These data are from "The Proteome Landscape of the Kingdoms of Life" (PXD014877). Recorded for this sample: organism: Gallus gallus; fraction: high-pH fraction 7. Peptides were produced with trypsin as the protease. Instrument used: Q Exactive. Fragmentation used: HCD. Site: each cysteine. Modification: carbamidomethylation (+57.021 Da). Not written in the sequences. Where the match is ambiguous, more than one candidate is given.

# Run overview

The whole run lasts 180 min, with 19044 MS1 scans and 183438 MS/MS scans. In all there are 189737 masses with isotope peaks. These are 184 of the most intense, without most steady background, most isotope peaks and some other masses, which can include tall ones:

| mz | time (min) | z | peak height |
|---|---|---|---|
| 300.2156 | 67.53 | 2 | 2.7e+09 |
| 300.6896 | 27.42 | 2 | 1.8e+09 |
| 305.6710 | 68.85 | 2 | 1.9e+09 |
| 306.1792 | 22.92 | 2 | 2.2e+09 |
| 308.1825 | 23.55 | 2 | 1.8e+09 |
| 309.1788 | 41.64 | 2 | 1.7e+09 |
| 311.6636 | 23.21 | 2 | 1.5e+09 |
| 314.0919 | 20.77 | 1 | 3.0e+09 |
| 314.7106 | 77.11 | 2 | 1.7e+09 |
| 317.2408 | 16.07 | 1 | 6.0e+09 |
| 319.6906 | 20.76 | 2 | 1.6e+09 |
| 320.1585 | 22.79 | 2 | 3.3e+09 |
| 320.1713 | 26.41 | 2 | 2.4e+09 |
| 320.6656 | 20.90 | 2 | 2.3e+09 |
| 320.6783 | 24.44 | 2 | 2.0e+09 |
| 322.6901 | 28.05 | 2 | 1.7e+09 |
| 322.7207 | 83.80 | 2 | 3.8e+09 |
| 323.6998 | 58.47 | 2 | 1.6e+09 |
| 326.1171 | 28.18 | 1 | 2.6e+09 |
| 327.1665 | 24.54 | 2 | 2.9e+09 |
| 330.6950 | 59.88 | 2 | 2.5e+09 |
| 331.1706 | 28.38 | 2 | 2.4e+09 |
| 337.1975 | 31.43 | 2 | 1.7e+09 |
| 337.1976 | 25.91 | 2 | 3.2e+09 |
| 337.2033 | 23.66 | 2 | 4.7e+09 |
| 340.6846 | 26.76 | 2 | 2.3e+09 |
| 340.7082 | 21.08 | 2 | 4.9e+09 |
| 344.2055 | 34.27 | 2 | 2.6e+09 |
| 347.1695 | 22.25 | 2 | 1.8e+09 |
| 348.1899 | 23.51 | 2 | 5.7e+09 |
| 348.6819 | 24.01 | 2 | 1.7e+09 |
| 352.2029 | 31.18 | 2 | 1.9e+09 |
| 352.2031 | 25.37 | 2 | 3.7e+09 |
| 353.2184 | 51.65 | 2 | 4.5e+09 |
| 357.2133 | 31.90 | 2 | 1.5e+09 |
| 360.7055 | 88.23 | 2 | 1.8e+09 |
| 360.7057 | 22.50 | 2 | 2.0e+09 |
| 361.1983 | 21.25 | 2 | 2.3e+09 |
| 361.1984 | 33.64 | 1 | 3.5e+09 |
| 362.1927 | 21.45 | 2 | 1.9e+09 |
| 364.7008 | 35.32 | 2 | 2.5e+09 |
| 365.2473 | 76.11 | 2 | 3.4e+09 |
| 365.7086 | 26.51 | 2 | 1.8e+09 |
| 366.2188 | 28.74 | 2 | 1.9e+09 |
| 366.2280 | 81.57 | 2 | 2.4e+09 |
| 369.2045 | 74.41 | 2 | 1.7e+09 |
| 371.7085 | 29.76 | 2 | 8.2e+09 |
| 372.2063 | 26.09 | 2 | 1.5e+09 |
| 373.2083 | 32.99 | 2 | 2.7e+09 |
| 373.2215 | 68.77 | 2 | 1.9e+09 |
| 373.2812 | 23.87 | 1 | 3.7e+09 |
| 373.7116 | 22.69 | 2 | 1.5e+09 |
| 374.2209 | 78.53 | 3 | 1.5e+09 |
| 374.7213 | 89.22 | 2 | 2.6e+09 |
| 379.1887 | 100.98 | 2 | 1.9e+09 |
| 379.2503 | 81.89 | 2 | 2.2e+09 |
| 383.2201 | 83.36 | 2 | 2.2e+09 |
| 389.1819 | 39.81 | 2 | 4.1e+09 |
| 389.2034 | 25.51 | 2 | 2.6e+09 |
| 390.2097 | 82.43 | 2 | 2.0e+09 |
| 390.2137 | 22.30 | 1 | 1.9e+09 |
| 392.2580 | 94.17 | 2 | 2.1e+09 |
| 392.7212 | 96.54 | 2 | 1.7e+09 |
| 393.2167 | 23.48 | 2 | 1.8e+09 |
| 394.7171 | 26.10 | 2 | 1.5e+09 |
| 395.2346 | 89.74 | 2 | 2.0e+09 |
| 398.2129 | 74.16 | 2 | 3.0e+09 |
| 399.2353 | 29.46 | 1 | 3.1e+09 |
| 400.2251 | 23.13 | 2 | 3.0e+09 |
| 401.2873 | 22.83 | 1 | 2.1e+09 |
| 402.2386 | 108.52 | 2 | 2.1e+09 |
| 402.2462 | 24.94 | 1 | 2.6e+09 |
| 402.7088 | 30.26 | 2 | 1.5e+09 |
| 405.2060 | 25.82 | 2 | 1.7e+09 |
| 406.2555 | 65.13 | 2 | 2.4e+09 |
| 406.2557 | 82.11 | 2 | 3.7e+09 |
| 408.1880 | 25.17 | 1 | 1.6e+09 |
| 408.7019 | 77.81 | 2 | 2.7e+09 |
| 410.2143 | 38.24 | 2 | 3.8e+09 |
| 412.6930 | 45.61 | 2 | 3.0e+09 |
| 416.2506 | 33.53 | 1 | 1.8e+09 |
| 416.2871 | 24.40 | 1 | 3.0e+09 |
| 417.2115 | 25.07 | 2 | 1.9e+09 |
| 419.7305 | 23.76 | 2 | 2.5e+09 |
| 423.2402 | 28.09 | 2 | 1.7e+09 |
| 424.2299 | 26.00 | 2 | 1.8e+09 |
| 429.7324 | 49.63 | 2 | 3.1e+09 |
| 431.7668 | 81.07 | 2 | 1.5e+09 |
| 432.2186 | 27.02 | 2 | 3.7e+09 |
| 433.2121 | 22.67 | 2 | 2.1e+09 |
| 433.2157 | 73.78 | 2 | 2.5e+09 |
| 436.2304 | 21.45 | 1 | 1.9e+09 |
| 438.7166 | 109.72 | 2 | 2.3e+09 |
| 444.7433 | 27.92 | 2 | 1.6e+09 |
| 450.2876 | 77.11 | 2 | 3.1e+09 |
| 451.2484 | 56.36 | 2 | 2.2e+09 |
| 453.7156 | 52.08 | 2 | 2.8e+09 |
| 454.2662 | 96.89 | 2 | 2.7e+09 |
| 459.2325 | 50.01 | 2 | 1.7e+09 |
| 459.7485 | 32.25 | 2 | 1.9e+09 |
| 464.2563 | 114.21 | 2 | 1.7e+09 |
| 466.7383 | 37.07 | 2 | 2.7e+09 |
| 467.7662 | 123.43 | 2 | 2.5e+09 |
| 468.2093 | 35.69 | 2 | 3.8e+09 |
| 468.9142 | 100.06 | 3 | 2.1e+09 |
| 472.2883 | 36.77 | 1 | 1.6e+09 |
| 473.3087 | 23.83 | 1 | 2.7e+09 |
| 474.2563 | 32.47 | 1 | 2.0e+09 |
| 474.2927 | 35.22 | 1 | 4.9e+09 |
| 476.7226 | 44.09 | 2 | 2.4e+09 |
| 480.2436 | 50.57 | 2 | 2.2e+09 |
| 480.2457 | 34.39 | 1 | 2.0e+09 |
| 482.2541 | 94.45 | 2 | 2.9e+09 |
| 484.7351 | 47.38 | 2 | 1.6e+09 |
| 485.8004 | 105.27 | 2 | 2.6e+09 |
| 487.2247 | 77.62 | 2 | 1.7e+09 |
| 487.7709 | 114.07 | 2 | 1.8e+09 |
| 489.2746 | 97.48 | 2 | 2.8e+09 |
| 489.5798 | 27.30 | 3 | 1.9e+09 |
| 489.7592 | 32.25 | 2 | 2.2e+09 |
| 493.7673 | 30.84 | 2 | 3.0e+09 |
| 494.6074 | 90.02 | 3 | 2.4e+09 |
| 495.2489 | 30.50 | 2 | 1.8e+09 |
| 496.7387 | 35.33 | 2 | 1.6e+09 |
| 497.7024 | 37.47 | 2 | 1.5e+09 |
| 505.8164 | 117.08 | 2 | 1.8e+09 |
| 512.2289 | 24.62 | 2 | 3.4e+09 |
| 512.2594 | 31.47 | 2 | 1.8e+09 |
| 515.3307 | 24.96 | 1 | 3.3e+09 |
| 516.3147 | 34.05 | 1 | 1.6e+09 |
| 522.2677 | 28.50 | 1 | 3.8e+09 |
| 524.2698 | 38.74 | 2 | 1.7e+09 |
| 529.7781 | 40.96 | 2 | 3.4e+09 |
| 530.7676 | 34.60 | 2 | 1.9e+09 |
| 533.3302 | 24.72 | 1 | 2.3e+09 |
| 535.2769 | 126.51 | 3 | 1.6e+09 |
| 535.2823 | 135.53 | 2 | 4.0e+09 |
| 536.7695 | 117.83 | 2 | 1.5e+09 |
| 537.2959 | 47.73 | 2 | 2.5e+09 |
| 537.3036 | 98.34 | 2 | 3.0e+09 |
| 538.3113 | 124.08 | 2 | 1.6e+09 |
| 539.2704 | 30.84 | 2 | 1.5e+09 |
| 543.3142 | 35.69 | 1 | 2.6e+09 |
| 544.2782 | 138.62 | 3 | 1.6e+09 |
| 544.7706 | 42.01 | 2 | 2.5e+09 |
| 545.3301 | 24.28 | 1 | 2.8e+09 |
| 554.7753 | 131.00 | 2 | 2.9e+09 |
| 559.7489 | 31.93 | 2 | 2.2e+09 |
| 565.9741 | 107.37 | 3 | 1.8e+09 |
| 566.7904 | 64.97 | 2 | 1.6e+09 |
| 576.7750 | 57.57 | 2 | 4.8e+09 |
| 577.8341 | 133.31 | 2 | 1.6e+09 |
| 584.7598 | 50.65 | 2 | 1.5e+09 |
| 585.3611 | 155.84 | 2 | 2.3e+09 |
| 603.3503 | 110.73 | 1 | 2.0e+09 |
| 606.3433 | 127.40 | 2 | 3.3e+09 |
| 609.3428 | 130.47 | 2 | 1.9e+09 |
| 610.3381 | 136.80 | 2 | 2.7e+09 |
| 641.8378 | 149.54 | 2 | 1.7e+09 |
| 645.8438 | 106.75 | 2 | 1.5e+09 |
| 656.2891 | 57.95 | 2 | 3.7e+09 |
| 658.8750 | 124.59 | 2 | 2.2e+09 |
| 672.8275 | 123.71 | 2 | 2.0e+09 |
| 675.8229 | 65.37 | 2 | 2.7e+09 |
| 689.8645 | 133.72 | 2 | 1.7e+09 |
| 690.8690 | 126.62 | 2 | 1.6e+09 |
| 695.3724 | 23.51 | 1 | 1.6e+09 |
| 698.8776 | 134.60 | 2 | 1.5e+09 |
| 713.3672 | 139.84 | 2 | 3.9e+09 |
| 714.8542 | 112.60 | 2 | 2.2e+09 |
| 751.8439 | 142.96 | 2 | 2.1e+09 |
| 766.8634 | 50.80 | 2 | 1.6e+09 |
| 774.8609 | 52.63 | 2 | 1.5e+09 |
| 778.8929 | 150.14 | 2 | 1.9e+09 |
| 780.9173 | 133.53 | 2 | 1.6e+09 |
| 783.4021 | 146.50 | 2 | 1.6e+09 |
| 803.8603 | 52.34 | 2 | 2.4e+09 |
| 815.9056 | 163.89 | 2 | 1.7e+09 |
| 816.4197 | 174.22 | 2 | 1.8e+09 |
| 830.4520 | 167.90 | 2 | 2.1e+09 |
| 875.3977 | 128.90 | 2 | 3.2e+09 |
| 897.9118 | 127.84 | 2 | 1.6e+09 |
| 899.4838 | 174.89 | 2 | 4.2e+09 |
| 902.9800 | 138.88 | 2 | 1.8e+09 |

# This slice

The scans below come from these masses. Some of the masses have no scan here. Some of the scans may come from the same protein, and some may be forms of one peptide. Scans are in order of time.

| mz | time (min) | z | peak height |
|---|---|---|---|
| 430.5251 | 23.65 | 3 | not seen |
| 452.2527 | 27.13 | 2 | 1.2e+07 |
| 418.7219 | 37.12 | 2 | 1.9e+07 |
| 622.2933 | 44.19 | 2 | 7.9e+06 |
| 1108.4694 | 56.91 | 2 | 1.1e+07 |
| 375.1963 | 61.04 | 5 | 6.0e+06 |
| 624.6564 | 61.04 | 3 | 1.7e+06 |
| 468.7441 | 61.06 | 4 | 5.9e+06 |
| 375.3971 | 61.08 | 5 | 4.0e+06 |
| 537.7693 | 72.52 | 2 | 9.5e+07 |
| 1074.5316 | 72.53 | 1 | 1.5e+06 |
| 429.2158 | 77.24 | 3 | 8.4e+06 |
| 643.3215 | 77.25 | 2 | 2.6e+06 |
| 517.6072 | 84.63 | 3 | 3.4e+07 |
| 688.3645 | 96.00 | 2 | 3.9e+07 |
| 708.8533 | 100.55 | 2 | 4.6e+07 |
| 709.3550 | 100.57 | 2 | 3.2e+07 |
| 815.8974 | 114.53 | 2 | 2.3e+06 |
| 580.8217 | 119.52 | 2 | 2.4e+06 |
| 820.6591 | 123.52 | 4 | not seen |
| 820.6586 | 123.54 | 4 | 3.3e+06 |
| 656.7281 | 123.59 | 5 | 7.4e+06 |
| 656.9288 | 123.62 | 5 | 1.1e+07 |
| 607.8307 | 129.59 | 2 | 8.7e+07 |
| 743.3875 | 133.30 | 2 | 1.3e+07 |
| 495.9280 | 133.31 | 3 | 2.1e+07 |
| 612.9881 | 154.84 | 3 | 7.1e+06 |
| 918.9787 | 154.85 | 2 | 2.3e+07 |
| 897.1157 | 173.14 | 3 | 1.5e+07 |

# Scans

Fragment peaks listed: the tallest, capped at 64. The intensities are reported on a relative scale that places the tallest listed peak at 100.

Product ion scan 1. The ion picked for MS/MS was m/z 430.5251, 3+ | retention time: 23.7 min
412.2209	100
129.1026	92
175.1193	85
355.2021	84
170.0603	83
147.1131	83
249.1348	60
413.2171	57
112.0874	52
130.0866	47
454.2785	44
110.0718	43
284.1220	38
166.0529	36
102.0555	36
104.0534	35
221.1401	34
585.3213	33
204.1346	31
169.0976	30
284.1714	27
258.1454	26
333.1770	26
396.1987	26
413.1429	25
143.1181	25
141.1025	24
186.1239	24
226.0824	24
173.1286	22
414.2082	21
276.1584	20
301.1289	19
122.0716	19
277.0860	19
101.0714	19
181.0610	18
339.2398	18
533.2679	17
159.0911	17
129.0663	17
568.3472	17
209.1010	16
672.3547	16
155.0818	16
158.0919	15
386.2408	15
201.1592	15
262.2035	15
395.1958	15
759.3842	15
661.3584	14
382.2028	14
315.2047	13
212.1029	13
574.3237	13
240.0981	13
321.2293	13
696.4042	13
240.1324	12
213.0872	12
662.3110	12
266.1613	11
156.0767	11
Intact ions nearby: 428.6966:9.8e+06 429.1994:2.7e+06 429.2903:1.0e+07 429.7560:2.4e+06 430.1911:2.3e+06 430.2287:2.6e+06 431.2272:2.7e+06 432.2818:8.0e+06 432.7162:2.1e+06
Call: ENNGDSSMVAHK isolated at M+1 (firm)
Peak identities:
y1+: 147.1131
y2+: 284.1714
y3+: 355.2021
y4+: 454.2785
y5+: 585.3213
y6+: 672.3547
y7+: 759.3842
y1-H2O+: 129.1026
y1-NH3+: 130.0866
y2-H2O+: 266.1613
b2-H2O+: 226.0824
a1+: 102.0555
immonium M: 104.0534
immonium H: 110.0718

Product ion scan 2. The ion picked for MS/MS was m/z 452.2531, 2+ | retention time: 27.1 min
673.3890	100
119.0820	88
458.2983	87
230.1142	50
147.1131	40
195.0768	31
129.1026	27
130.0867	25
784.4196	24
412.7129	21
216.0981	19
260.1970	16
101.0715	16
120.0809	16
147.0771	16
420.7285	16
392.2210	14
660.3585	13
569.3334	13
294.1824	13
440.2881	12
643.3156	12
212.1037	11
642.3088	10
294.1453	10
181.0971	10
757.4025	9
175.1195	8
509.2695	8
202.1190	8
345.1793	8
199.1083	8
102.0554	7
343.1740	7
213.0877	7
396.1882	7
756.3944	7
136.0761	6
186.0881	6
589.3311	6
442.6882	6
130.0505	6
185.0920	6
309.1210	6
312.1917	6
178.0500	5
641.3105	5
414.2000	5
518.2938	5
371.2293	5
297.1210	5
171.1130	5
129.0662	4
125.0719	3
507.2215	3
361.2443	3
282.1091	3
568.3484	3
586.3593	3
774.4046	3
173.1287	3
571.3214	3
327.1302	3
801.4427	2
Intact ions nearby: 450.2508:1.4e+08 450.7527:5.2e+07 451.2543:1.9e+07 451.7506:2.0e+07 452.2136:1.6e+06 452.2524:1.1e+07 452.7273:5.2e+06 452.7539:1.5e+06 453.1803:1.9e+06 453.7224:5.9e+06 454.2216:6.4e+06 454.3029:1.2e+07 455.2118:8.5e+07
Call: TQSQPTIK isolated at M+1 (firm)
Peak identities:
y1+: 147.1131
y2+: 260.1970
y3+: 361.2443
y4+: 458.2983
y5+: 586.3593
y6+: 673.3890
y7+: 801.4427
b2+: 230.1142
b6+: 643.3156
b7+: 756.3944
y1-H2O+: 129.1026
y1-NH3+: 130.0867
y4-H2O+: 440.2881
y5-H2O+: 568.3484
y5-NH3+: 569.3334
y7-NH3+: 784.4196
y7-H2O++: 392.2210
b2-H2O+: 212.1037
b2-NH3+: 213.0877
a2+: 202.1190
int PT-CO: 171.1130
int PT-H2O: 181.0971
int PT: 199.1083
int QS: 216.0981
int PTI-H2O: 294.1824
int PTI: 312.1917
int SQPT: 414.2000
immonium Q: 101.0715
b7+ M+1: 757.4025

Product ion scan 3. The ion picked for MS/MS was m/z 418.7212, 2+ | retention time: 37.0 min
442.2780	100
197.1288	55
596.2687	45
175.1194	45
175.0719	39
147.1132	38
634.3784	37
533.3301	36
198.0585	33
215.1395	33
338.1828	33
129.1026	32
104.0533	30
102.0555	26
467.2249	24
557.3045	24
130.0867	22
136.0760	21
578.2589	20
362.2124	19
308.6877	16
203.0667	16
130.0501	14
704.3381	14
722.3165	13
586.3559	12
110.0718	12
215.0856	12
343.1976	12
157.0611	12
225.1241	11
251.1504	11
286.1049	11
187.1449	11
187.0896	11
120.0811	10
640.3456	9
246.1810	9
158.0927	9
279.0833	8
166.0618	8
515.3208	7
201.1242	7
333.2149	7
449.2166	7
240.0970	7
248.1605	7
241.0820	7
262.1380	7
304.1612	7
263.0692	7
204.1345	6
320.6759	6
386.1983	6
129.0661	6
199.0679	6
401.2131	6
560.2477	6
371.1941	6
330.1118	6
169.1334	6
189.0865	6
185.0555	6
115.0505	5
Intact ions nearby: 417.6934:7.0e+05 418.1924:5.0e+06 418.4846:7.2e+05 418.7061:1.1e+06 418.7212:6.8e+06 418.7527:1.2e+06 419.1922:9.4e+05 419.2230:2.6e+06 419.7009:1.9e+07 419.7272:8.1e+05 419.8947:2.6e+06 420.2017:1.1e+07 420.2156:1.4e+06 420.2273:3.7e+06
Call: DSTLSSVK (fair)
Peak identities:
y1+: 147.1132
y2+: 246.1810
y3+: 333.2149
y5+: 533.3301
y6+: 634.3784
b2+: 203.0667
y1-H2O+: 129.1026
y1-NH3+: 130.0867
y5-H2O+: 515.3208
y6-H2O++: 308.6877
b2-H2O+: 185.0555
b3-H2O+: 286.1049
a2+: 175.0719

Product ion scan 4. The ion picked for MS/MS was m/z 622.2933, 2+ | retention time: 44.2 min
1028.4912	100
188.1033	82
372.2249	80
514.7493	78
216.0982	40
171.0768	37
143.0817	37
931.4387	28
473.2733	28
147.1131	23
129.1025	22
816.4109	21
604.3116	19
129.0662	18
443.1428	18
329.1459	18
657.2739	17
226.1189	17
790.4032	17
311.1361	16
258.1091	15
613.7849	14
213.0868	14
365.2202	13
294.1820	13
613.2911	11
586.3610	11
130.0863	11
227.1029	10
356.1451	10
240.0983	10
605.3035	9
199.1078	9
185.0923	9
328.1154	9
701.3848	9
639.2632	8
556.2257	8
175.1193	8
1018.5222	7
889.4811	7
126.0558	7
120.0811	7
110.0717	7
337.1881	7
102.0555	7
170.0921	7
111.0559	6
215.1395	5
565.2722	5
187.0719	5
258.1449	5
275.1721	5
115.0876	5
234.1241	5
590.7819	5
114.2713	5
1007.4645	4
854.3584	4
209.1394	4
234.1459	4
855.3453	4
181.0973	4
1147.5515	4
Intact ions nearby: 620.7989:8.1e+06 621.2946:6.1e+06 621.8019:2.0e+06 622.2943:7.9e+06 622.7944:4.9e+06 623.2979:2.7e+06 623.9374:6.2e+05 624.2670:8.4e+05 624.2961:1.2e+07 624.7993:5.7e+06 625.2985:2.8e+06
Call: NTPDDDITPQK (firm)
Peak identities:
y1+: 147.1131
y2+: 275.1721
y3+: 372.2249
y4+: 473.2733
y5+: 586.3610
y6+: 701.3848
y7+: 816.4109
y8+: 931.4387
y9+: 1028.4912
y9++: 514.7493
y10++: 565.2722
b2+: 216.0982
y1-H2O+: 129.1025
y1-NH3+: 130.0863
y2-NH3+: 258.1449
b8-H2O+: 854.3584
b8-NH3+: 855.3453
a2+: 188.1033
p-H2O++: 613.2911
p-NH3++: 613.7849
int TP-H2O: 181.0973
int PD-CO: 185.0923
int TP: 199.1078
int PD: 213.0868
int IT: 215.1395
int PQ: 226.1189
int PDD: 328.1154
int PDDD: 443.1428
int PDDDI: 556.2257
int PDDDIT: 657.2739

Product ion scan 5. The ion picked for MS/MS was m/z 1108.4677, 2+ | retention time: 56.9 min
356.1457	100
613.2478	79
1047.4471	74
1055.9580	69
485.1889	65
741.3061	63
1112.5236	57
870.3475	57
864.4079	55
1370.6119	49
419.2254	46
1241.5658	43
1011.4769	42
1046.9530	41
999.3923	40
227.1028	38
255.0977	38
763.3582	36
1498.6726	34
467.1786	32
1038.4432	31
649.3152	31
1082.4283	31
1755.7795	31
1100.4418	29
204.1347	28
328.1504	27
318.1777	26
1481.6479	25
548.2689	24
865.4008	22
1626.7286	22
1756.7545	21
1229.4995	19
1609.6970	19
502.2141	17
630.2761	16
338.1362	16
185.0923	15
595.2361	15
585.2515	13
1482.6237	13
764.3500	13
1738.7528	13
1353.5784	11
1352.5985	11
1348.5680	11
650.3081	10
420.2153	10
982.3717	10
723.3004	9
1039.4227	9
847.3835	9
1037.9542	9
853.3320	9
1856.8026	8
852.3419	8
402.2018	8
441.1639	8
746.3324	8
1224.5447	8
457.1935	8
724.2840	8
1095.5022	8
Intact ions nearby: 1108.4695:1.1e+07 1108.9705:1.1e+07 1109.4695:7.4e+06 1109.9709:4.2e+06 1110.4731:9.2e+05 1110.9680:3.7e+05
Call: no peptide assigned

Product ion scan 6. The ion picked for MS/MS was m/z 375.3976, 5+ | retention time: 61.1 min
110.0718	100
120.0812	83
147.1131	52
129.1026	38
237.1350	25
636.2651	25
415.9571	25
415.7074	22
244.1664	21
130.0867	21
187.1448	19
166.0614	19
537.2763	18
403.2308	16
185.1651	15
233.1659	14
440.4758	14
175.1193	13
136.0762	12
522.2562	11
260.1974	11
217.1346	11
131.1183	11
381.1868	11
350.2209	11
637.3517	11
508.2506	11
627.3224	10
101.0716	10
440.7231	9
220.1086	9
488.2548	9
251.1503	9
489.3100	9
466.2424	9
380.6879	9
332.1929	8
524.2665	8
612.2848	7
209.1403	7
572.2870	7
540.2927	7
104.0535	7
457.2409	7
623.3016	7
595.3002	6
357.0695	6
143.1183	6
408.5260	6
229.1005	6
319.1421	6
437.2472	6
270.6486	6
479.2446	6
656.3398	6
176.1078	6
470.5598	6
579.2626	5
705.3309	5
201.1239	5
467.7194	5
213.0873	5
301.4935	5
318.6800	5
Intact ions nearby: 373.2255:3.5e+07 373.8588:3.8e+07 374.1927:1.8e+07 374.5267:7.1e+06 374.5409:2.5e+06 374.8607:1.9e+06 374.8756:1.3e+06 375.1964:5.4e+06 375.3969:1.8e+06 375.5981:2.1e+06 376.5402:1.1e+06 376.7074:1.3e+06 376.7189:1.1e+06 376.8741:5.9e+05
Call: LVHISVHECAVSHAGQK isolated at M+1 (firm)
Peak identities:
y1+: 147.1131
y3+: 332.1929
y4+: 403.2308
y5+: 540.2927
y5++: 270.6486
y6+: 627.3224
y11++: 612.2848
y11+++: 408.5260
y13++: 705.3309
y13+++: 470.5598
y14+++: 508.2506
b3+: 350.2209
y1-H2O+: 129.1026
y1-NH3+: 130.0867
a2+: 185.1651
immonium Q: 101.0716
immonium H: 110.0718

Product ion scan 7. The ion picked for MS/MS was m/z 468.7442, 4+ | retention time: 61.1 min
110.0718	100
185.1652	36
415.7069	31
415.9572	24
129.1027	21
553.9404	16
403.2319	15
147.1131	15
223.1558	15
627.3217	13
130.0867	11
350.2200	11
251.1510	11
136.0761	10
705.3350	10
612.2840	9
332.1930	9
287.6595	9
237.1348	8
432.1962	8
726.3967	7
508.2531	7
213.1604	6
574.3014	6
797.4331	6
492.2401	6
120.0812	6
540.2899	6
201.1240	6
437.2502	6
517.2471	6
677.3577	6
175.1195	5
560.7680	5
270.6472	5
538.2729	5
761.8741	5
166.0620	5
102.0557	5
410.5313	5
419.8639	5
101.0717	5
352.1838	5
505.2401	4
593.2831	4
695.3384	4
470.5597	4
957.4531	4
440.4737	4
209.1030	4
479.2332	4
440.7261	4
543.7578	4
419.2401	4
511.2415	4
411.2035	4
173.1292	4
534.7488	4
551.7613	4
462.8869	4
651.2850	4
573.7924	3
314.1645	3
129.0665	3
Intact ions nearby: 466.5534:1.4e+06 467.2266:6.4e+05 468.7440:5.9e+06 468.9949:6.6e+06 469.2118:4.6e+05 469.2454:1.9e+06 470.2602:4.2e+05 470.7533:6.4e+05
Call: LVHISVHECAVSHAGQK (firm)
Peak identities:
y1+: 147.1131
y3+: 332.1930
y4+: 403.2319
y5+: 540.2899
y5++: 270.6472
y6+: 627.3217
y6++: 314.1645
y7+: 726.3967
y8+: 797.4331
y9+: 957.4531
y9++: 479.2332
y10++: 543.7578
y11++: 612.2840
y13++: 705.3350
y13+++: 470.5597
y14++: 761.8741
y14+++: 508.2531
y15+++: 553.9404
y15++++: 415.7069
y16++++: 440.4737
b2+: 213.1604
b3+: 350.2200
b9++: 538.2729
b10++: 573.7924
y1-H2O+: 129.1027
y1-NH3+: 130.0867
y10-H2O++: 534.7488
a2+: 185.1652
int AG: 129.0665
int IS-CO: 173.1292
int IS: 201.1240
int HA: 209.1030
int HI-CO: 223.1558
int VH: 237.1348
int HI: 251.1510
int VHIS: 437.2502
immonium Q: 101.0717
immonium E: 102.0557
immonium H: 110.0718
y15++++ M+1: 415.9572
y16++++ M+1: 440.7261

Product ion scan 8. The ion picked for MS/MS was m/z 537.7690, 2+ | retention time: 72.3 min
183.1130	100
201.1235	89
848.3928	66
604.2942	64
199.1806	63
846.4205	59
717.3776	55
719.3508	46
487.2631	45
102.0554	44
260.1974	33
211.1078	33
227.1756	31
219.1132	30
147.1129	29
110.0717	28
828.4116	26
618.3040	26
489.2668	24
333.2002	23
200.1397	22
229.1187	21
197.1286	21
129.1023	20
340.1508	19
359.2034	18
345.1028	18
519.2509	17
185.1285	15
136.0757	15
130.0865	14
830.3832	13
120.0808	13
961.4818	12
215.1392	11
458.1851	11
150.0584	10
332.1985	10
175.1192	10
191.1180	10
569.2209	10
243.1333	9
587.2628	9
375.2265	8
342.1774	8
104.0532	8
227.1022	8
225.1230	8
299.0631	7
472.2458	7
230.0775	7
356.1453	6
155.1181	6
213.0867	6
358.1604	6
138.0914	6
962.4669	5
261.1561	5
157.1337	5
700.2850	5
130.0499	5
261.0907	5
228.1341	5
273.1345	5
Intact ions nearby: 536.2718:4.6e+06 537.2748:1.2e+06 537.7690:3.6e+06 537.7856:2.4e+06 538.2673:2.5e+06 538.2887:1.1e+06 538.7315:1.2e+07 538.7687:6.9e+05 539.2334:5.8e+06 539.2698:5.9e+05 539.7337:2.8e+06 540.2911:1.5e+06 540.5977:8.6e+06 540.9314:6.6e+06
Call: EVELDNDLK (firm)
Peak identities:
y1+: 147.1129
y2+: 260.1974
y3+: 375.2265
y4+: 489.2668
y5+: 604.2942
y6+: 717.3776
y7+: 846.4205
b2+: 229.1187
b3+: 358.1604
y1-H2O+: 129.1023
y1-NH3+: 130.0865
y4-NH3+: 472.2458
y5-NH3+: 587.2628
y7-H2O+: 828.4116
b2-H2O+: 211.1078
b3-H2O+: 340.1508
a1+: 102.0554
a2+: 201.1235
int DND: 345.1028
int LDND: 458.1851

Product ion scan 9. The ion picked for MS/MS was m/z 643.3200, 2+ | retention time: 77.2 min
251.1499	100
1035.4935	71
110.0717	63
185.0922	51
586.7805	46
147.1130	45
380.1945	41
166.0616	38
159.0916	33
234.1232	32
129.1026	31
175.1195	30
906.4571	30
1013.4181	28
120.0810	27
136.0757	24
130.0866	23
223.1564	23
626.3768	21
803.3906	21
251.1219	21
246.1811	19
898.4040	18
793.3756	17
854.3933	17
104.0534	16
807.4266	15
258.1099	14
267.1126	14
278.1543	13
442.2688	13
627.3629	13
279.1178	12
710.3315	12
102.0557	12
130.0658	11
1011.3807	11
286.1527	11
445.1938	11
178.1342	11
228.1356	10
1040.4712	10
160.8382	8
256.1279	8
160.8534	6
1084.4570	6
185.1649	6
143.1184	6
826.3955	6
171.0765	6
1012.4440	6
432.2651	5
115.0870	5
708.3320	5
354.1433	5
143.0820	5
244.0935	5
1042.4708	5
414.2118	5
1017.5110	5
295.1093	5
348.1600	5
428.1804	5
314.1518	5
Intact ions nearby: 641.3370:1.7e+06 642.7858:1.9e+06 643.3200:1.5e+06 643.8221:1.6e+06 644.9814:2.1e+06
Call: LHEICSNWVK (firm)
Peak identities:
y1+: 147.1130
y2+: 246.1811
y3+: 432.2651
y6+: 793.3756
y7+: 906.4571
y8+: 1035.4935
y9++: 586.7805
b2+: 251.1499
b3+: 380.1945
b7+: 854.3933
b8+: 1040.4712
y1-H2O+: 129.1026
y1-NH3+: 130.0866
a2+: 223.1564
a7+: 826.3955
immonium E: 102.0557
immonium H: 110.0717
immonium W: 159.0916

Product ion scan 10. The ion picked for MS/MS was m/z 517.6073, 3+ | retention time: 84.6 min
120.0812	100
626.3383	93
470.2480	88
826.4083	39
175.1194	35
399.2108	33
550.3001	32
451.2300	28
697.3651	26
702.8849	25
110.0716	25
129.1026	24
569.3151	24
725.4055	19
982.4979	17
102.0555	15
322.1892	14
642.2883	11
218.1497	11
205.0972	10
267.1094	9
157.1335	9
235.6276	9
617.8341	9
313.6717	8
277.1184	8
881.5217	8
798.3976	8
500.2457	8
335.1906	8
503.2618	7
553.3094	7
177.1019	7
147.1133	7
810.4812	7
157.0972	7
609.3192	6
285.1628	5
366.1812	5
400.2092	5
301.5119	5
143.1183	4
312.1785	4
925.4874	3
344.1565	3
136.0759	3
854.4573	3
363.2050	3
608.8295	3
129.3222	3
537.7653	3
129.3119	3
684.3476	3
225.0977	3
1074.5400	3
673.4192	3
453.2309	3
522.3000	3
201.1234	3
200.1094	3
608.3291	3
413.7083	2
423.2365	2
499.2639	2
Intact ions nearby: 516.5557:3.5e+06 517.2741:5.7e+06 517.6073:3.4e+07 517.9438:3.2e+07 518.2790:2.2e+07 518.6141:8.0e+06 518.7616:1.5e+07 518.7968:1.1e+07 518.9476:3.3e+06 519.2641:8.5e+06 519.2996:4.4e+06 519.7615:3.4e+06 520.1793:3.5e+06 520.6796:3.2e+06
Call: AIHEVFEVGVASHR (firm)
Peak identities:
y1+: 175.1194
y2+: 312.1785
y3+: 399.2108
y3++: 200.1094
y4+: 470.2480
y4++: 235.6276
y5+: 569.3151
y5++: 285.1628
y6+: 626.3383
y6++: 313.6717
y7+: 725.4055
y7++: 363.2050
y8+: 854.4573
b3+: 322.1892
b4+: 451.2300
b5+: 550.3001
b6+: 697.3651
b7+: 826.4083
b7++: 413.7083
b8+: 925.4874
b9+: 982.4979
y6-H2O+: 608.3291
y6-NH3+: 609.3192
a2+: 157.1335
a4+: 423.2365
int VG-CO: 129.1026
int VG: 157.0972
int SH: 225.0977
int HE: 267.1094
int FE: 277.1184
immonium E: 102.0555
immonium H: 110.0716
immonium F: 120.0812

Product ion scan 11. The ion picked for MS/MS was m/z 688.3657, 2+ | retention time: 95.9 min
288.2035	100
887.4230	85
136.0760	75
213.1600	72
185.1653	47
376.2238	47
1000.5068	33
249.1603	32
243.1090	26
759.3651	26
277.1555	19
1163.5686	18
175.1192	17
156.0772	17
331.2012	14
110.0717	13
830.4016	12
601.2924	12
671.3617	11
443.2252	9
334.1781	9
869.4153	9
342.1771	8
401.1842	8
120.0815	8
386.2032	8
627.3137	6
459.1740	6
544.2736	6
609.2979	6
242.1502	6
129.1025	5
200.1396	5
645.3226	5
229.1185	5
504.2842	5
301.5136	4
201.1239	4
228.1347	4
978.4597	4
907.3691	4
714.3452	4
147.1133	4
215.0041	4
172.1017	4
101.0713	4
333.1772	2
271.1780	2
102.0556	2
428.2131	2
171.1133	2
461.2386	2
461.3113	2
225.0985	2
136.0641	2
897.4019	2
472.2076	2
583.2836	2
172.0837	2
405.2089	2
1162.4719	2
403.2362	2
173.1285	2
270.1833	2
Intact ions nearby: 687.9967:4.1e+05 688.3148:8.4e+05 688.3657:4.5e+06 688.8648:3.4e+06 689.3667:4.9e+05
Call: not identified

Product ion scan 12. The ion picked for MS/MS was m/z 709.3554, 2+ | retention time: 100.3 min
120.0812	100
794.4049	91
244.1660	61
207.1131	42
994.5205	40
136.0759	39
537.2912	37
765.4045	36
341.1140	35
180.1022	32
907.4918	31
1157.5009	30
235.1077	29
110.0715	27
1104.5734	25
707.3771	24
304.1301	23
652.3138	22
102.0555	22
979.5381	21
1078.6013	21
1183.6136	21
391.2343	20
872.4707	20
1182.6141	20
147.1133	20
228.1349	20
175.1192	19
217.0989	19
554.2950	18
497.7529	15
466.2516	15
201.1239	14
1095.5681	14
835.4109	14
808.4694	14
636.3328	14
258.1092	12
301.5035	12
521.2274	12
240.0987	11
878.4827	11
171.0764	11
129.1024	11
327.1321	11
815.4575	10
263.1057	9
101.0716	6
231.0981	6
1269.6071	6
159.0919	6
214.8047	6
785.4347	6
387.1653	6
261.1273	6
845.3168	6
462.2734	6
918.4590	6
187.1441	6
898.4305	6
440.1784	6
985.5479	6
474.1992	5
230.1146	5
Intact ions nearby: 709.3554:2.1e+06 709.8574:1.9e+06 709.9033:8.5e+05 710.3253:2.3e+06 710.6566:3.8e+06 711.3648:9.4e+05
Call: FSSTSISASSAFPK isolated at M+1 (firm)
Peak identities:
y1+: 147.1133
y2+: 244.1660
y3+: 391.2343
y4+: 462.2734
y6+: 636.3328
y7+: 707.3771
y8+: 794.4049
y9+: 907.4918
y10+: 994.5205
y11+: 1095.5681
y12+: 1182.6141
b2+: 235.1077
y1-H2O+: 129.1024
b2-H2O+: 217.0989
b3-H2O+: 304.1301
a2+: 207.1131
int SI: 201.1239
immonium F: 120.0812
y12+ M+1: 1183.6136

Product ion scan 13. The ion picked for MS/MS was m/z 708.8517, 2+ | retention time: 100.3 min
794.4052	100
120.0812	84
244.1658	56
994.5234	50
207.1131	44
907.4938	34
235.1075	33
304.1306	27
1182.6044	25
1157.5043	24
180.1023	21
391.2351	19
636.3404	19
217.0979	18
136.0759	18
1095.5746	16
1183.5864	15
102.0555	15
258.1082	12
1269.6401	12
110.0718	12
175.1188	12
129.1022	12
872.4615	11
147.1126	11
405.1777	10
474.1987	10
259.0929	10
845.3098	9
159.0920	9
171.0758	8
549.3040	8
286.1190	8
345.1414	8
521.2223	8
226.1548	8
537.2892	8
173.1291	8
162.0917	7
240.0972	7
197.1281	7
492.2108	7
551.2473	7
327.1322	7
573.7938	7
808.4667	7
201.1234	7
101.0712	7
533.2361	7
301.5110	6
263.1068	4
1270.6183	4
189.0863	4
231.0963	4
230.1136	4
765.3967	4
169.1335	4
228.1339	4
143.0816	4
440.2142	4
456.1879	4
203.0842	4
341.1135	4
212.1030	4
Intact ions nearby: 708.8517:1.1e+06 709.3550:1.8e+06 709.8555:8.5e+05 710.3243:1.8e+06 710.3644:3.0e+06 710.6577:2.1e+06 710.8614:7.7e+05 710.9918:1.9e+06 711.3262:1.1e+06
Call: FSSTSISASSAFPK (firm)
Peak identities:
y1+: 147.1126
y2+: 244.1658
y3+: 391.2351
y5+: 549.3040
y6+: 636.3404
y8+: 794.4052
y9+: 907.4938
y10+: 994.5234
y11+: 1095.5746
y12+: 1182.6044
y13+: 1269.6401
b2+: 235.1075
b13+: 1270.6183
y1-H2O+: 129.1022
y2-H2O+: 226.1548
b2-H2O+: 217.0979
b3-H2O+: 304.1306
b4-H2O+: 405.1777
b5-H2O+: 492.2108
a2+: 207.1131
int ST-H2O: 171.0758
int SI-CO: 173.1291
int ST: 189.0863
int SI: 201.1234
immonium F: 120.0812

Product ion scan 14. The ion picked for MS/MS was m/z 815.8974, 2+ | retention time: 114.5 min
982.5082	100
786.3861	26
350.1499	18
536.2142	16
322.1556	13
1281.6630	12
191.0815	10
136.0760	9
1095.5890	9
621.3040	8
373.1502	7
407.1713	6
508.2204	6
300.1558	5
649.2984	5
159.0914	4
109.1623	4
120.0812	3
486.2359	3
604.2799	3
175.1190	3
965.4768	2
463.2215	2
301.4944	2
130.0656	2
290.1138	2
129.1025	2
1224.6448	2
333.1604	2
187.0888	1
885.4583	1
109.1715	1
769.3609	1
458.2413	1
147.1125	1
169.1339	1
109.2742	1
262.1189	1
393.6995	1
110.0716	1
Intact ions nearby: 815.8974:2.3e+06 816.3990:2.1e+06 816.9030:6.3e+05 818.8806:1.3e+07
Call: YWGEIPVPSNQANR (good)
Peak identities:
y1+: 175.1190
y7+: 786.3861
y7++: 393.6995
y8+: 885.4583
y9+: 982.5082
y10+: 1095.5890
y11+: 1224.6448
y12+: 1281.6630
b2+: 350.1499
b3+: 407.1713
b4+: 536.2142
b5+: 649.2984
y7-NH3+: 769.3609
y9-NH3+: 965.4768
a2+: 322.1556
a4+: 508.2204
a5+: 621.3040
int GEI: 300.1558
int WGE: 373.1502
int WGEI: 486.2359
immonium Y: 136.0760
immonium W: 159.0914

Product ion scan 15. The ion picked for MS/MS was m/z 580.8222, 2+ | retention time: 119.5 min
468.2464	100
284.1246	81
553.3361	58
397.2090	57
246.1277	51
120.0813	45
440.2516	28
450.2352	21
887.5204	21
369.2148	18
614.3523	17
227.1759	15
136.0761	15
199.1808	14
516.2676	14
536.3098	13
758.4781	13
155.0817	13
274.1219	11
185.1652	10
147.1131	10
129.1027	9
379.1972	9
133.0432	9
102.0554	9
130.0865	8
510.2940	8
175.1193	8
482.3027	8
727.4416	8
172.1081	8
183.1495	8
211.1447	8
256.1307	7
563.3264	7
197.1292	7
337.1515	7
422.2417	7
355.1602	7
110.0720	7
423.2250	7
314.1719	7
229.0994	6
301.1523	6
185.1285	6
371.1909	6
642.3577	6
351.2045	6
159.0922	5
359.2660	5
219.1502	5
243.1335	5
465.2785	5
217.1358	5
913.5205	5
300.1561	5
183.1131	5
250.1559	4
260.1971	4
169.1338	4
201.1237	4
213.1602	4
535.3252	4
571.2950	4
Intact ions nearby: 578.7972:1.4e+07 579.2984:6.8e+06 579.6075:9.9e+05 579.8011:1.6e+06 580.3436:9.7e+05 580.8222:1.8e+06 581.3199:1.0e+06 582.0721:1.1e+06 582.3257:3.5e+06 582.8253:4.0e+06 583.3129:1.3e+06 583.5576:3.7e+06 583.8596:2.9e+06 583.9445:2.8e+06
Call: CLESALQVIK (good)
Peak identities:
y1+: 147.1131
y2+: 260.1971
y3+: 359.2660
y7+: 758.4781
y8+: 887.5204
b2+: 274.1219
y1-H2O+: 129.1027
y1-NH3+: 130.0865
a1+: 133.0432
a2+: 246.1277
immonium E: 102.0554

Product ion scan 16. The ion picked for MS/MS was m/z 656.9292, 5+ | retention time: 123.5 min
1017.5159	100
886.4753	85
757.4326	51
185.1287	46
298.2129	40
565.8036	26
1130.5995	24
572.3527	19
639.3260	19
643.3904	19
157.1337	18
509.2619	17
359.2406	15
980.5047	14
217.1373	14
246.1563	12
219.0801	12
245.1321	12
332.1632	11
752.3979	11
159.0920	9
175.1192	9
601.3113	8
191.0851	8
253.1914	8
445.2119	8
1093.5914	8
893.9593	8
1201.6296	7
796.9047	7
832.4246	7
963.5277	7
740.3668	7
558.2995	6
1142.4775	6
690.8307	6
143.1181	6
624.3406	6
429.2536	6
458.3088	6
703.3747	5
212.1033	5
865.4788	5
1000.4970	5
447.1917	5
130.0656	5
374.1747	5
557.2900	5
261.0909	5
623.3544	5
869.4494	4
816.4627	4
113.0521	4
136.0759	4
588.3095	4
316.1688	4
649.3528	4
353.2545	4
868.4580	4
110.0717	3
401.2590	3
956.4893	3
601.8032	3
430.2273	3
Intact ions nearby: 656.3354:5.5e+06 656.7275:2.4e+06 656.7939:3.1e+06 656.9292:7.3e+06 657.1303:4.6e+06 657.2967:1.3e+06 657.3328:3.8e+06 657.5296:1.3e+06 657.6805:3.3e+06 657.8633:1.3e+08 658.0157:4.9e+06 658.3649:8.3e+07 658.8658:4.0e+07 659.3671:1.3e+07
Call: ASAPGQAHPSLAINDWALVGGHESGTTAAEVHK isolated at M+1 (tentative) or ASAPGQAHPSLIANDWALVGGHESGTTAAEVHK isolated at M+1 (speculative)
These differ by one swap of neighbours.
Peak identities, assuming the first:
y10+: 1000.4970
y14++: 690.8307
y15++: 740.3668
y16++: 796.9047
y17++: 832.4246
b11+: 1017.5159
b11++: 509.2619
b13+: 1201.6296
b13++: 601.3113
b3-H2O+: 212.1033
int LAI: 298.2129
immonium H: 110.0717
immonium W: 159.0920

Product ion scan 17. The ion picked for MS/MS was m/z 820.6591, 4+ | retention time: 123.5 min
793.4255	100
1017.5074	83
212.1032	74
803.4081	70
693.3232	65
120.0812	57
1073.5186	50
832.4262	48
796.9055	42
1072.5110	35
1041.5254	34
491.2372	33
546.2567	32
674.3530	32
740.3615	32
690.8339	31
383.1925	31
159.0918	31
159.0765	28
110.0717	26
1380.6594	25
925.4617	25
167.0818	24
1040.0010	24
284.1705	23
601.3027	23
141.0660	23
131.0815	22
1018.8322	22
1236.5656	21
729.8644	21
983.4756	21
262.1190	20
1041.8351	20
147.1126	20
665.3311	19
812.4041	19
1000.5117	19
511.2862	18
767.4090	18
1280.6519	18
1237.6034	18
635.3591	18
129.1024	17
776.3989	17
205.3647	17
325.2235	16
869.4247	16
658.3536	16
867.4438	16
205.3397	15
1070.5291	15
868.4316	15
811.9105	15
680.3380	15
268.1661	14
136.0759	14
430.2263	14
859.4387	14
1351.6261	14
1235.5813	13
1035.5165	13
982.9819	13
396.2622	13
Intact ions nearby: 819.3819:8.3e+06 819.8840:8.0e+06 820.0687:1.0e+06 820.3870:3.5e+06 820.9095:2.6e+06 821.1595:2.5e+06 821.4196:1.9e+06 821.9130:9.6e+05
Call: ASAPGQAHPSLAINDWALVGGHESGTTAAEVHK (good)
Peak identities:
y1+: 147.1126
y2+: 284.1705
y10+: 1000.5117
y14+: 1380.6594
y14++: 690.8339
y15++: 740.3615
y16++: 796.9055
y17++: 832.4262
y18++: 925.4617
y19++: 982.9819
y20++: 1040.0010
y25++: 1280.6519
b2+: 159.0765
b11+: 1017.5074
b14++: 658.3536
y1-H2O+: 129.1024
y10-NH3+: 983.4756
b2-H2O+: 141.0660
b3-H2O+: 212.1032
b12-H2O+: 1070.5291
a2+: 131.0815
int PGQAH: 491.2372
immonium H: 110.0717
immonium W: 159.0918

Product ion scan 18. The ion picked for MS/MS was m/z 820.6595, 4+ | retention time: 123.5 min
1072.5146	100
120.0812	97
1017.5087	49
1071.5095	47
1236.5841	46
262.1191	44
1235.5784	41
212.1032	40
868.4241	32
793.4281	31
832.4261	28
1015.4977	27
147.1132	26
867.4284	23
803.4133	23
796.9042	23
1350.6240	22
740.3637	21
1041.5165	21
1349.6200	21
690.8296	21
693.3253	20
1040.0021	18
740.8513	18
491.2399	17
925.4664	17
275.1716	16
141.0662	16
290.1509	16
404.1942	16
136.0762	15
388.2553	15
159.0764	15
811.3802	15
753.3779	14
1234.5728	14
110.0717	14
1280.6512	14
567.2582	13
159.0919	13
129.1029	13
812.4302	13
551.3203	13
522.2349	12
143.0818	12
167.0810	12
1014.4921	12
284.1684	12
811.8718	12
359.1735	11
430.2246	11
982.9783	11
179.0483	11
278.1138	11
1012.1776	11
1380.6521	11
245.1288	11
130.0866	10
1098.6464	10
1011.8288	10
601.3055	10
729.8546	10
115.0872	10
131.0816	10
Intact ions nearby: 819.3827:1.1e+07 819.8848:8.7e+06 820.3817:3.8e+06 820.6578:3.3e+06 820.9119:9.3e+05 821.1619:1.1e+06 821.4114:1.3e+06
Same precursor as scan 17 and at about the same time. Shared peaks include that scan's y14++, y15++, y16++, y17++, y18++, y19++, y20++ and y25++.
Call: ASAPGQAHPSLAINDWALVGGHESGTTAAEVHK (good)
Peak identities:
y1+: 147.1132
y2+: 284.1684
y14+: 1380.6521
y14++: 690.8296
y15++: 740.3637
y16++: 796.9042
y17++: 832.4261
y18++: 925.4664
y19++: 982.9783
y20++: 1040.0021
y25++: 1280.6512
b2+: 159.0764
b11+: 1017.5087
y1-H2O+: 129.1029
y1-NH3+: 130.0866
b2-H2O+: 141.0662
b3-H2O+: 212.1032
a2+: 131.0816
int PGQAH: 491.2399
immonium H: 110.0717
immonium W: 159.0919

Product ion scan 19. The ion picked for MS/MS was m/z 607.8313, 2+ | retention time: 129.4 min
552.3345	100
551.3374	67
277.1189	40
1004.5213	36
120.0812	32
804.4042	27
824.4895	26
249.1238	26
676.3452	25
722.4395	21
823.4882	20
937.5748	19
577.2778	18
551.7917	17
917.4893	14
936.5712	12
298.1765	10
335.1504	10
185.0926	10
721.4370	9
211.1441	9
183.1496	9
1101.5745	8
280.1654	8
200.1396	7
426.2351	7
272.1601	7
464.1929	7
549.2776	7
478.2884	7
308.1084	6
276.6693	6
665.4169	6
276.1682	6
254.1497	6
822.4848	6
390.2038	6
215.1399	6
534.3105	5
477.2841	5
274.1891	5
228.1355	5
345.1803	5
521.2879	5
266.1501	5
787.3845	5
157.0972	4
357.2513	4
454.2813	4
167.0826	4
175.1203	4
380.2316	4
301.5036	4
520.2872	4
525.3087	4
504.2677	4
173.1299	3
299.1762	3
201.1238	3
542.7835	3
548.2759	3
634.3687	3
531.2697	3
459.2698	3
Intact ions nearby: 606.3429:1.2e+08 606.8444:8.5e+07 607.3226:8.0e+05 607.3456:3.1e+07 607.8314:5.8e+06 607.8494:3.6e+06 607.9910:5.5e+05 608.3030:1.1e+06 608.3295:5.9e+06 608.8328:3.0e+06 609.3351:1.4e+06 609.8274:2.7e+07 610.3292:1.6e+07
Call: LPSLQVLECR (firm)
Peak identities:
y1+: 175.1203
y2+: 335.1504
y3+: 464.1929
y4+: 577.2778
y5+: 676.3452
y6+: 804.4042
y7+: 917.4893
y8+: 1004.5213
y9+: 1101.5745
b2+: 211.1441
b3+: 298.1765
y6-NH3+: 787.3845
b3-H2O+: 280.1654
a2+: 183.1496
int PSLQ: 426.2351

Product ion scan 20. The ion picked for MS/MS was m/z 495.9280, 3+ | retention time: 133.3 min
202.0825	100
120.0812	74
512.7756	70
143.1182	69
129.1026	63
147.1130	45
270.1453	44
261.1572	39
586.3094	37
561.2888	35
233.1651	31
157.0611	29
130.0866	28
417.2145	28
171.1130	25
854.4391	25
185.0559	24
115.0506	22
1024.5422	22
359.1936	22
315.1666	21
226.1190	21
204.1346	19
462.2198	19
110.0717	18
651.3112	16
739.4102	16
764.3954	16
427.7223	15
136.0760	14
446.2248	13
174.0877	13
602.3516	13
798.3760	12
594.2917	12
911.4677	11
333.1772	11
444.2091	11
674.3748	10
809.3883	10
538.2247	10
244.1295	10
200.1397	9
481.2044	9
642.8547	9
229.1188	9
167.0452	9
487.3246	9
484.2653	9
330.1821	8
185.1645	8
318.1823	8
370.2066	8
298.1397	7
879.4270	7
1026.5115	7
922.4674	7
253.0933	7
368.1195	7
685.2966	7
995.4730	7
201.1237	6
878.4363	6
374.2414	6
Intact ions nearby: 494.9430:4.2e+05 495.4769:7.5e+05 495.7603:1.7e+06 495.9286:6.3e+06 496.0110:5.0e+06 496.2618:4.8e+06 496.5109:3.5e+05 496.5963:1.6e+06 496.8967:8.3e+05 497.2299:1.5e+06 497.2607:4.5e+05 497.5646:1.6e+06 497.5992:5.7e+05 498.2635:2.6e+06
Call: SNLFGIDHDLLNK (firm)
Peak identities:
y1+: 147.1130
y2+: 261.1572
y3+: 374.2414
y4+: 487.3246
y5+: 602.3516
y6+: 739.4102
y6++: 370.2066
y7+: 854.4391
y7++: 427.7223
y8++: 484.2653
y9+: 1024.5422
y9++: 512.7756
y10++: 586.3094
y11++: 642.8547
b2+: 202.0825
b3+: 315.1666
y1-H2O+: 129.1026
y1-NH3+: 130.0866
y2-NH3+: 244.1295
b2-NH3+: 185.0559
b3-NH3+: 298.1397
a2+: 174.0877
int GI-CO: 143.1182
int GI: 171.1130
int ID-CO: 201.1237
int ID: 229.1188
int DH: 253.0933
int LFG: 318.1823
int DHD: 368.1195
int IDHD: 481.2044
immonium H: 110.0717
immonium F: 120.0812

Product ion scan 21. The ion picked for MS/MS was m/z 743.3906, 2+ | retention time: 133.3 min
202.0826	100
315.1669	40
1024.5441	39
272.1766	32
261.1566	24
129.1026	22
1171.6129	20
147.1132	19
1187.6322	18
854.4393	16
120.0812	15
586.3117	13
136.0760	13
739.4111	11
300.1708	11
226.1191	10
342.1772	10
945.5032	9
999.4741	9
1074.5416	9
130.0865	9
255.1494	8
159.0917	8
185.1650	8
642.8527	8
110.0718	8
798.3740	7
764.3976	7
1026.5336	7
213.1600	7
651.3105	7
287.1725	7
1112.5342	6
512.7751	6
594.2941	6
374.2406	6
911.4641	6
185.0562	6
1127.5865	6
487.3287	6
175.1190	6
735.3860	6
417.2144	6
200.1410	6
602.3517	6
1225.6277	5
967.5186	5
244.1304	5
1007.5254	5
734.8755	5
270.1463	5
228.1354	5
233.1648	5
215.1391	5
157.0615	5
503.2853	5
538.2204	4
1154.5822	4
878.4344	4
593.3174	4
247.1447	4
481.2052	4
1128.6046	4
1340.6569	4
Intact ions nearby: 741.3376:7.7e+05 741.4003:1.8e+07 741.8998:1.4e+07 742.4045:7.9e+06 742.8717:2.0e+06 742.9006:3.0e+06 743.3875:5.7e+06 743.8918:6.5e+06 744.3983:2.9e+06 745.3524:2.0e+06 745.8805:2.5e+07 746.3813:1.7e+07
Same neutral mass as scan 20, at another charge and at about the same time. Shared peaks include scan 20's y4+, y5+, y6+, y7+, y9+, y9++, y10++ and y11++.
Call: SNLFGIDHDLLNK (firm)
Peak identities:
y1+: 147.1132
y2+: 261.1566
y3+: 374.2406
y4+: 487.3287
y5+: 602.3517
y6+: 739.4111
y7+: 854.4393
y8+: 967.5186
y9+: 1024.5441
y9++: 512.7751
y10+: 1171.6129
y10++: 586.3117
y11++: 642.8527
b2+: 202.0826
b3+: 315.1669
b10+: 1112.5342
b11+: 1225.6277
y1-H2O+: 129.1026
y1-NH3+: 130.0865
y2-NH3+: 244.1304
y9-NH3+: 1007.5254
y10-NH3+: 1154.5822
b2-NH3+: 185.0562
a3+: 287.1725
p-NH3++: 734.8755
int NL-CO: 200.1410
int NL: 228.1354
int IDHD: 481.2052
immonium H: 110.0718
immonium F: 120.0812

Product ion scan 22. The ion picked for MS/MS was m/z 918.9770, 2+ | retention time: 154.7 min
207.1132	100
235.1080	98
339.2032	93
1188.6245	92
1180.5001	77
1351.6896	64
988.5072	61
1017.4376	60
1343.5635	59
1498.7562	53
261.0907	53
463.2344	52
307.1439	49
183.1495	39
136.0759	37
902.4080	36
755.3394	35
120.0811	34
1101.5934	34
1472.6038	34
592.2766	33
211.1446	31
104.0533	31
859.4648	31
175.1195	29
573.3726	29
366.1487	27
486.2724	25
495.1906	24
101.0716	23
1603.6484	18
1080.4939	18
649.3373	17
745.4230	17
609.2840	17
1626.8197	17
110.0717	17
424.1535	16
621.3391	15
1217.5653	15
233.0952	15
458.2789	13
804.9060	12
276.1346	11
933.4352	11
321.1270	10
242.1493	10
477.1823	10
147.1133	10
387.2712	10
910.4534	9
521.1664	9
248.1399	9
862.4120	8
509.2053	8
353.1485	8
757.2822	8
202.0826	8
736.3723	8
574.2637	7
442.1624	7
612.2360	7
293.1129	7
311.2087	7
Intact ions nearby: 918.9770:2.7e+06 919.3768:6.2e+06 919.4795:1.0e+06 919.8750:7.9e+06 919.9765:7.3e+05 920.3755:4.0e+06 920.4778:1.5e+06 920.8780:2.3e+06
Call: PLQFYSIENGDSVLVR (firm)
Peak identities:
y1+: 175.1195
y3+: 387.2712
y5+: 573.3726
y7+: 745.4230
y8+: 859.4648
y9+: 988.5072
y10+: 1101.5934
y11+: 1188.6245
y12+: 1351.6896
y13+: 1498.7562
y14+: 1626.8197
b2+: 211.1446
b3+: 339.2032
b4+: 486.2724
b5+: 649.3373
b6+: 736.3723
y14-H2O++: 804.9060
a2+: 183.1495
a3+: 311.2087
a4+: 458.2789
a5+: 621.3391
int LQ: 242.1493
int QF-CO: 248.1399
int QF: 276.1346
immonium Q: 101.0716
immonium F: 120.0811
immonium Y: 136.0759

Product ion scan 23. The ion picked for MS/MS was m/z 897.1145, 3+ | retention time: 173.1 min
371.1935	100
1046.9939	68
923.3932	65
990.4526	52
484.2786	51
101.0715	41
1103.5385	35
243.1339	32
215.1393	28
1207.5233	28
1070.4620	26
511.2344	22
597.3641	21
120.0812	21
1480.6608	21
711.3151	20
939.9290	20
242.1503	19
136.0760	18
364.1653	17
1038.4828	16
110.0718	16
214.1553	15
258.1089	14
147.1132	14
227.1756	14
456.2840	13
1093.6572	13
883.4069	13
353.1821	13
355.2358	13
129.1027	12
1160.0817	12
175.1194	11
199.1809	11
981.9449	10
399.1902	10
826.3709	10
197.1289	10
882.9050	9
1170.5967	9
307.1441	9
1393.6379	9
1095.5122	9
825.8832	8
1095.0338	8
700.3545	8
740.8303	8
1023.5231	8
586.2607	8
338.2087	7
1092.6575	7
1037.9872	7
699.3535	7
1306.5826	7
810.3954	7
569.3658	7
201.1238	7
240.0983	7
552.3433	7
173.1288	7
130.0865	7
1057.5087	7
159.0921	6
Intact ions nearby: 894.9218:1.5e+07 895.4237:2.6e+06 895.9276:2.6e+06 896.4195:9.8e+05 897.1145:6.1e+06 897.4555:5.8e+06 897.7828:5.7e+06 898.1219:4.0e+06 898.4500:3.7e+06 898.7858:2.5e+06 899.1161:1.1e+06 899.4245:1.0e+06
Call: LEQLILTNNGISSVHFPDAEFGCK (firm)
Peak identities:
y1+: 147.1132
y2+: 307.1441
y3+: 364.1653
y4+: 511.2344
y6+: 711.3151
y8+: 923.3932
y9+: 1070.4620
y10+: 1207.5233
y11+: 1306.5826
y12+: 1393.6379
y13+: 1480.6608
y13++: 740.8303
y15++: 825.8832
y16++: 882.9050
y17++: 939.9290
y18++: 990.4526
y19++: 1046.9939
y20++: 1103.5385
y21++: 1160.0817
b2+: 243.1339
b3+: 371.1935
b4+: 484.2786
b5+: 597.3641
y1-H2O+: 129.1027
y1-NH3+: 130.0865
y18-NH3++: 981.9449
y19-H2O++: 1037.9872
y19-NH3++: 1038.4828
y20-NH3++: 1095.0338
b3-H2O+: 353.1821
a2+: 215.1393
a4+: 456.2840
a5+: 569.3658
int IS-CO: 173.1288
int LI-CO: 199.1809
int IS: 201.1238
int QL-CO: 214.1553
int LI: 227.1756
int EQ-H2O: 240.0983
int QL: 242.1503
int EQ: 258.1089
int QLI: 355.2358
immonium Q: 101.0715
immonium H: 110.0718
immonium F: 120.0812
y16++ M+1: 883.4069

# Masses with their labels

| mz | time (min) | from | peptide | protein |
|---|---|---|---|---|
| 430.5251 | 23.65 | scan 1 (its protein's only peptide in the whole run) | ENNGDSSMVAHK isolated at M+1 | PPM1E (rests on one peptide) |
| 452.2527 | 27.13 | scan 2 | TQSQPTIK isolated at M+1 | Ribosome-binding factor A, mitochondrial (Q5ZM82) |
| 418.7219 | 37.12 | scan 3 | DSTLSSVK (uncertain) | SYNRG, if the peptide is right |
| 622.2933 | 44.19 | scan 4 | NTPDDDITPQK | Ribosome-binding factor A, mitochondrial (Q5ZM82) |
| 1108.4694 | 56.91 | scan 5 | unknown | - |
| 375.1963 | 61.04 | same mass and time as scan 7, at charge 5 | LVHISVHECAVSHAGQK | TBCE |
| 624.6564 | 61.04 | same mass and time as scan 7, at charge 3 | LVHISVHECAVSHAGQK | TBCE |
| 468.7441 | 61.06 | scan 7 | LVHISVHECAVSHAGQK | TBCE |
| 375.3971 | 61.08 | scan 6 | LVHISVHECAVSHAGQK isolated at M+1 | TBCE |
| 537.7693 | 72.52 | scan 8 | EVELDNDLK | TBCE |
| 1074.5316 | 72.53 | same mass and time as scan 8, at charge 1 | EVELDNDLK | TBCE |
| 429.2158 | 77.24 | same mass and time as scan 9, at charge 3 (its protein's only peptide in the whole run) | LHEICSNWVK | PPM1E (rests on one peptide) |
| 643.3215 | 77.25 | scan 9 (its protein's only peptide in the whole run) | LHEICSNWVK | PPM1E (rests on one peptide) |
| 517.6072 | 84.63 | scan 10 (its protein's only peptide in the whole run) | AIHEVFEVGVASHR | RRAGC (rests on one peptide) |
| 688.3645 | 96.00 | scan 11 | unknown | - |
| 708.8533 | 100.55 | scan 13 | FSSTSISASSAFPK | TBCE |
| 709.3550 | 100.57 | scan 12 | FSSTSISASSAFPK isolated at M+1 | TBCE |
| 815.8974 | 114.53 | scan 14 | YWGEIPVPSNQANR | SUPT7L |
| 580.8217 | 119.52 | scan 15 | CLESALQVIK | SYNRG |
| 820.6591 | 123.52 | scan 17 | ASAPGQAHPSLAINDWALVGGHESGTTAAEVHK | SYNRG |
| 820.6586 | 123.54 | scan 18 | ASAPGQAHPSLAINDWALVGGHESGTTAAEVHK | SYNRG |
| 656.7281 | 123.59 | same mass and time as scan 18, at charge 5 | ASAPGQAHPSLAINDWALVGGHESGTTAAEVHK | SYNRG |
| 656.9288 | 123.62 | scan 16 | ASAPGQAHPSLAINDWALVGGHESGTTAAEVHK isolated at M+1 (uncertain) | SYNRG, if the peptide is right |
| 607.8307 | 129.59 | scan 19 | LPSLQVLECR | TBCE |
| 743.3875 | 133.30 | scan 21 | SNLFGIDHDLLNK | Ribosome-binding factor A, mitochondrial (Q5ZM82) |
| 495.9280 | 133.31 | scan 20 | SNLFGIDHDLLNK | Ribosome-binding factor A, mitochondrial (Q5ZM82) |
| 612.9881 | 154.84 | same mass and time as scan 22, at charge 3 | PLQFYSIENGDSVLVR | TBCE |
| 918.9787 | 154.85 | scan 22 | PLQFYSIENGDSVLVR | TBCE |
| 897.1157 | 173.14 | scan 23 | LEQLILTNNGISSVHFPDAEFGCK | TBCE |

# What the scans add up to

- Scans 1 and 9: 2 peptides of Protein phosphatase 1E (PPM1E, A0A8V1AKZ7). These scans cover residues 176-185 and 423-434 of its 725 residues.
- Scans 2, 4, 20 and 21: 3 peptides of Ribosome-binding factor A, mitochondrial (RCJMB04_2o10, Q5ZM82). These scans cover residues 217-229, 270-280 and 320-327 of its 329 residues.
- Scans 6, 7, 8, 12, 13, 19, 22 and 23: 6 peptides of Tubulin-specific chaperone E (TBCE, A0A8V0Y246). These scans cover residues 129-145, 193-206, 280-303, 332-341 and 503-527 of its 528 residues.
- Scans 15, 17 and 18: 2 peptides of Synergin gamma (SYNRG, A0A8V1AMG8). These scans cover residues 359-391 and 1264-1273 of its 1432 residues. Scans 3 and 16 may belong here too.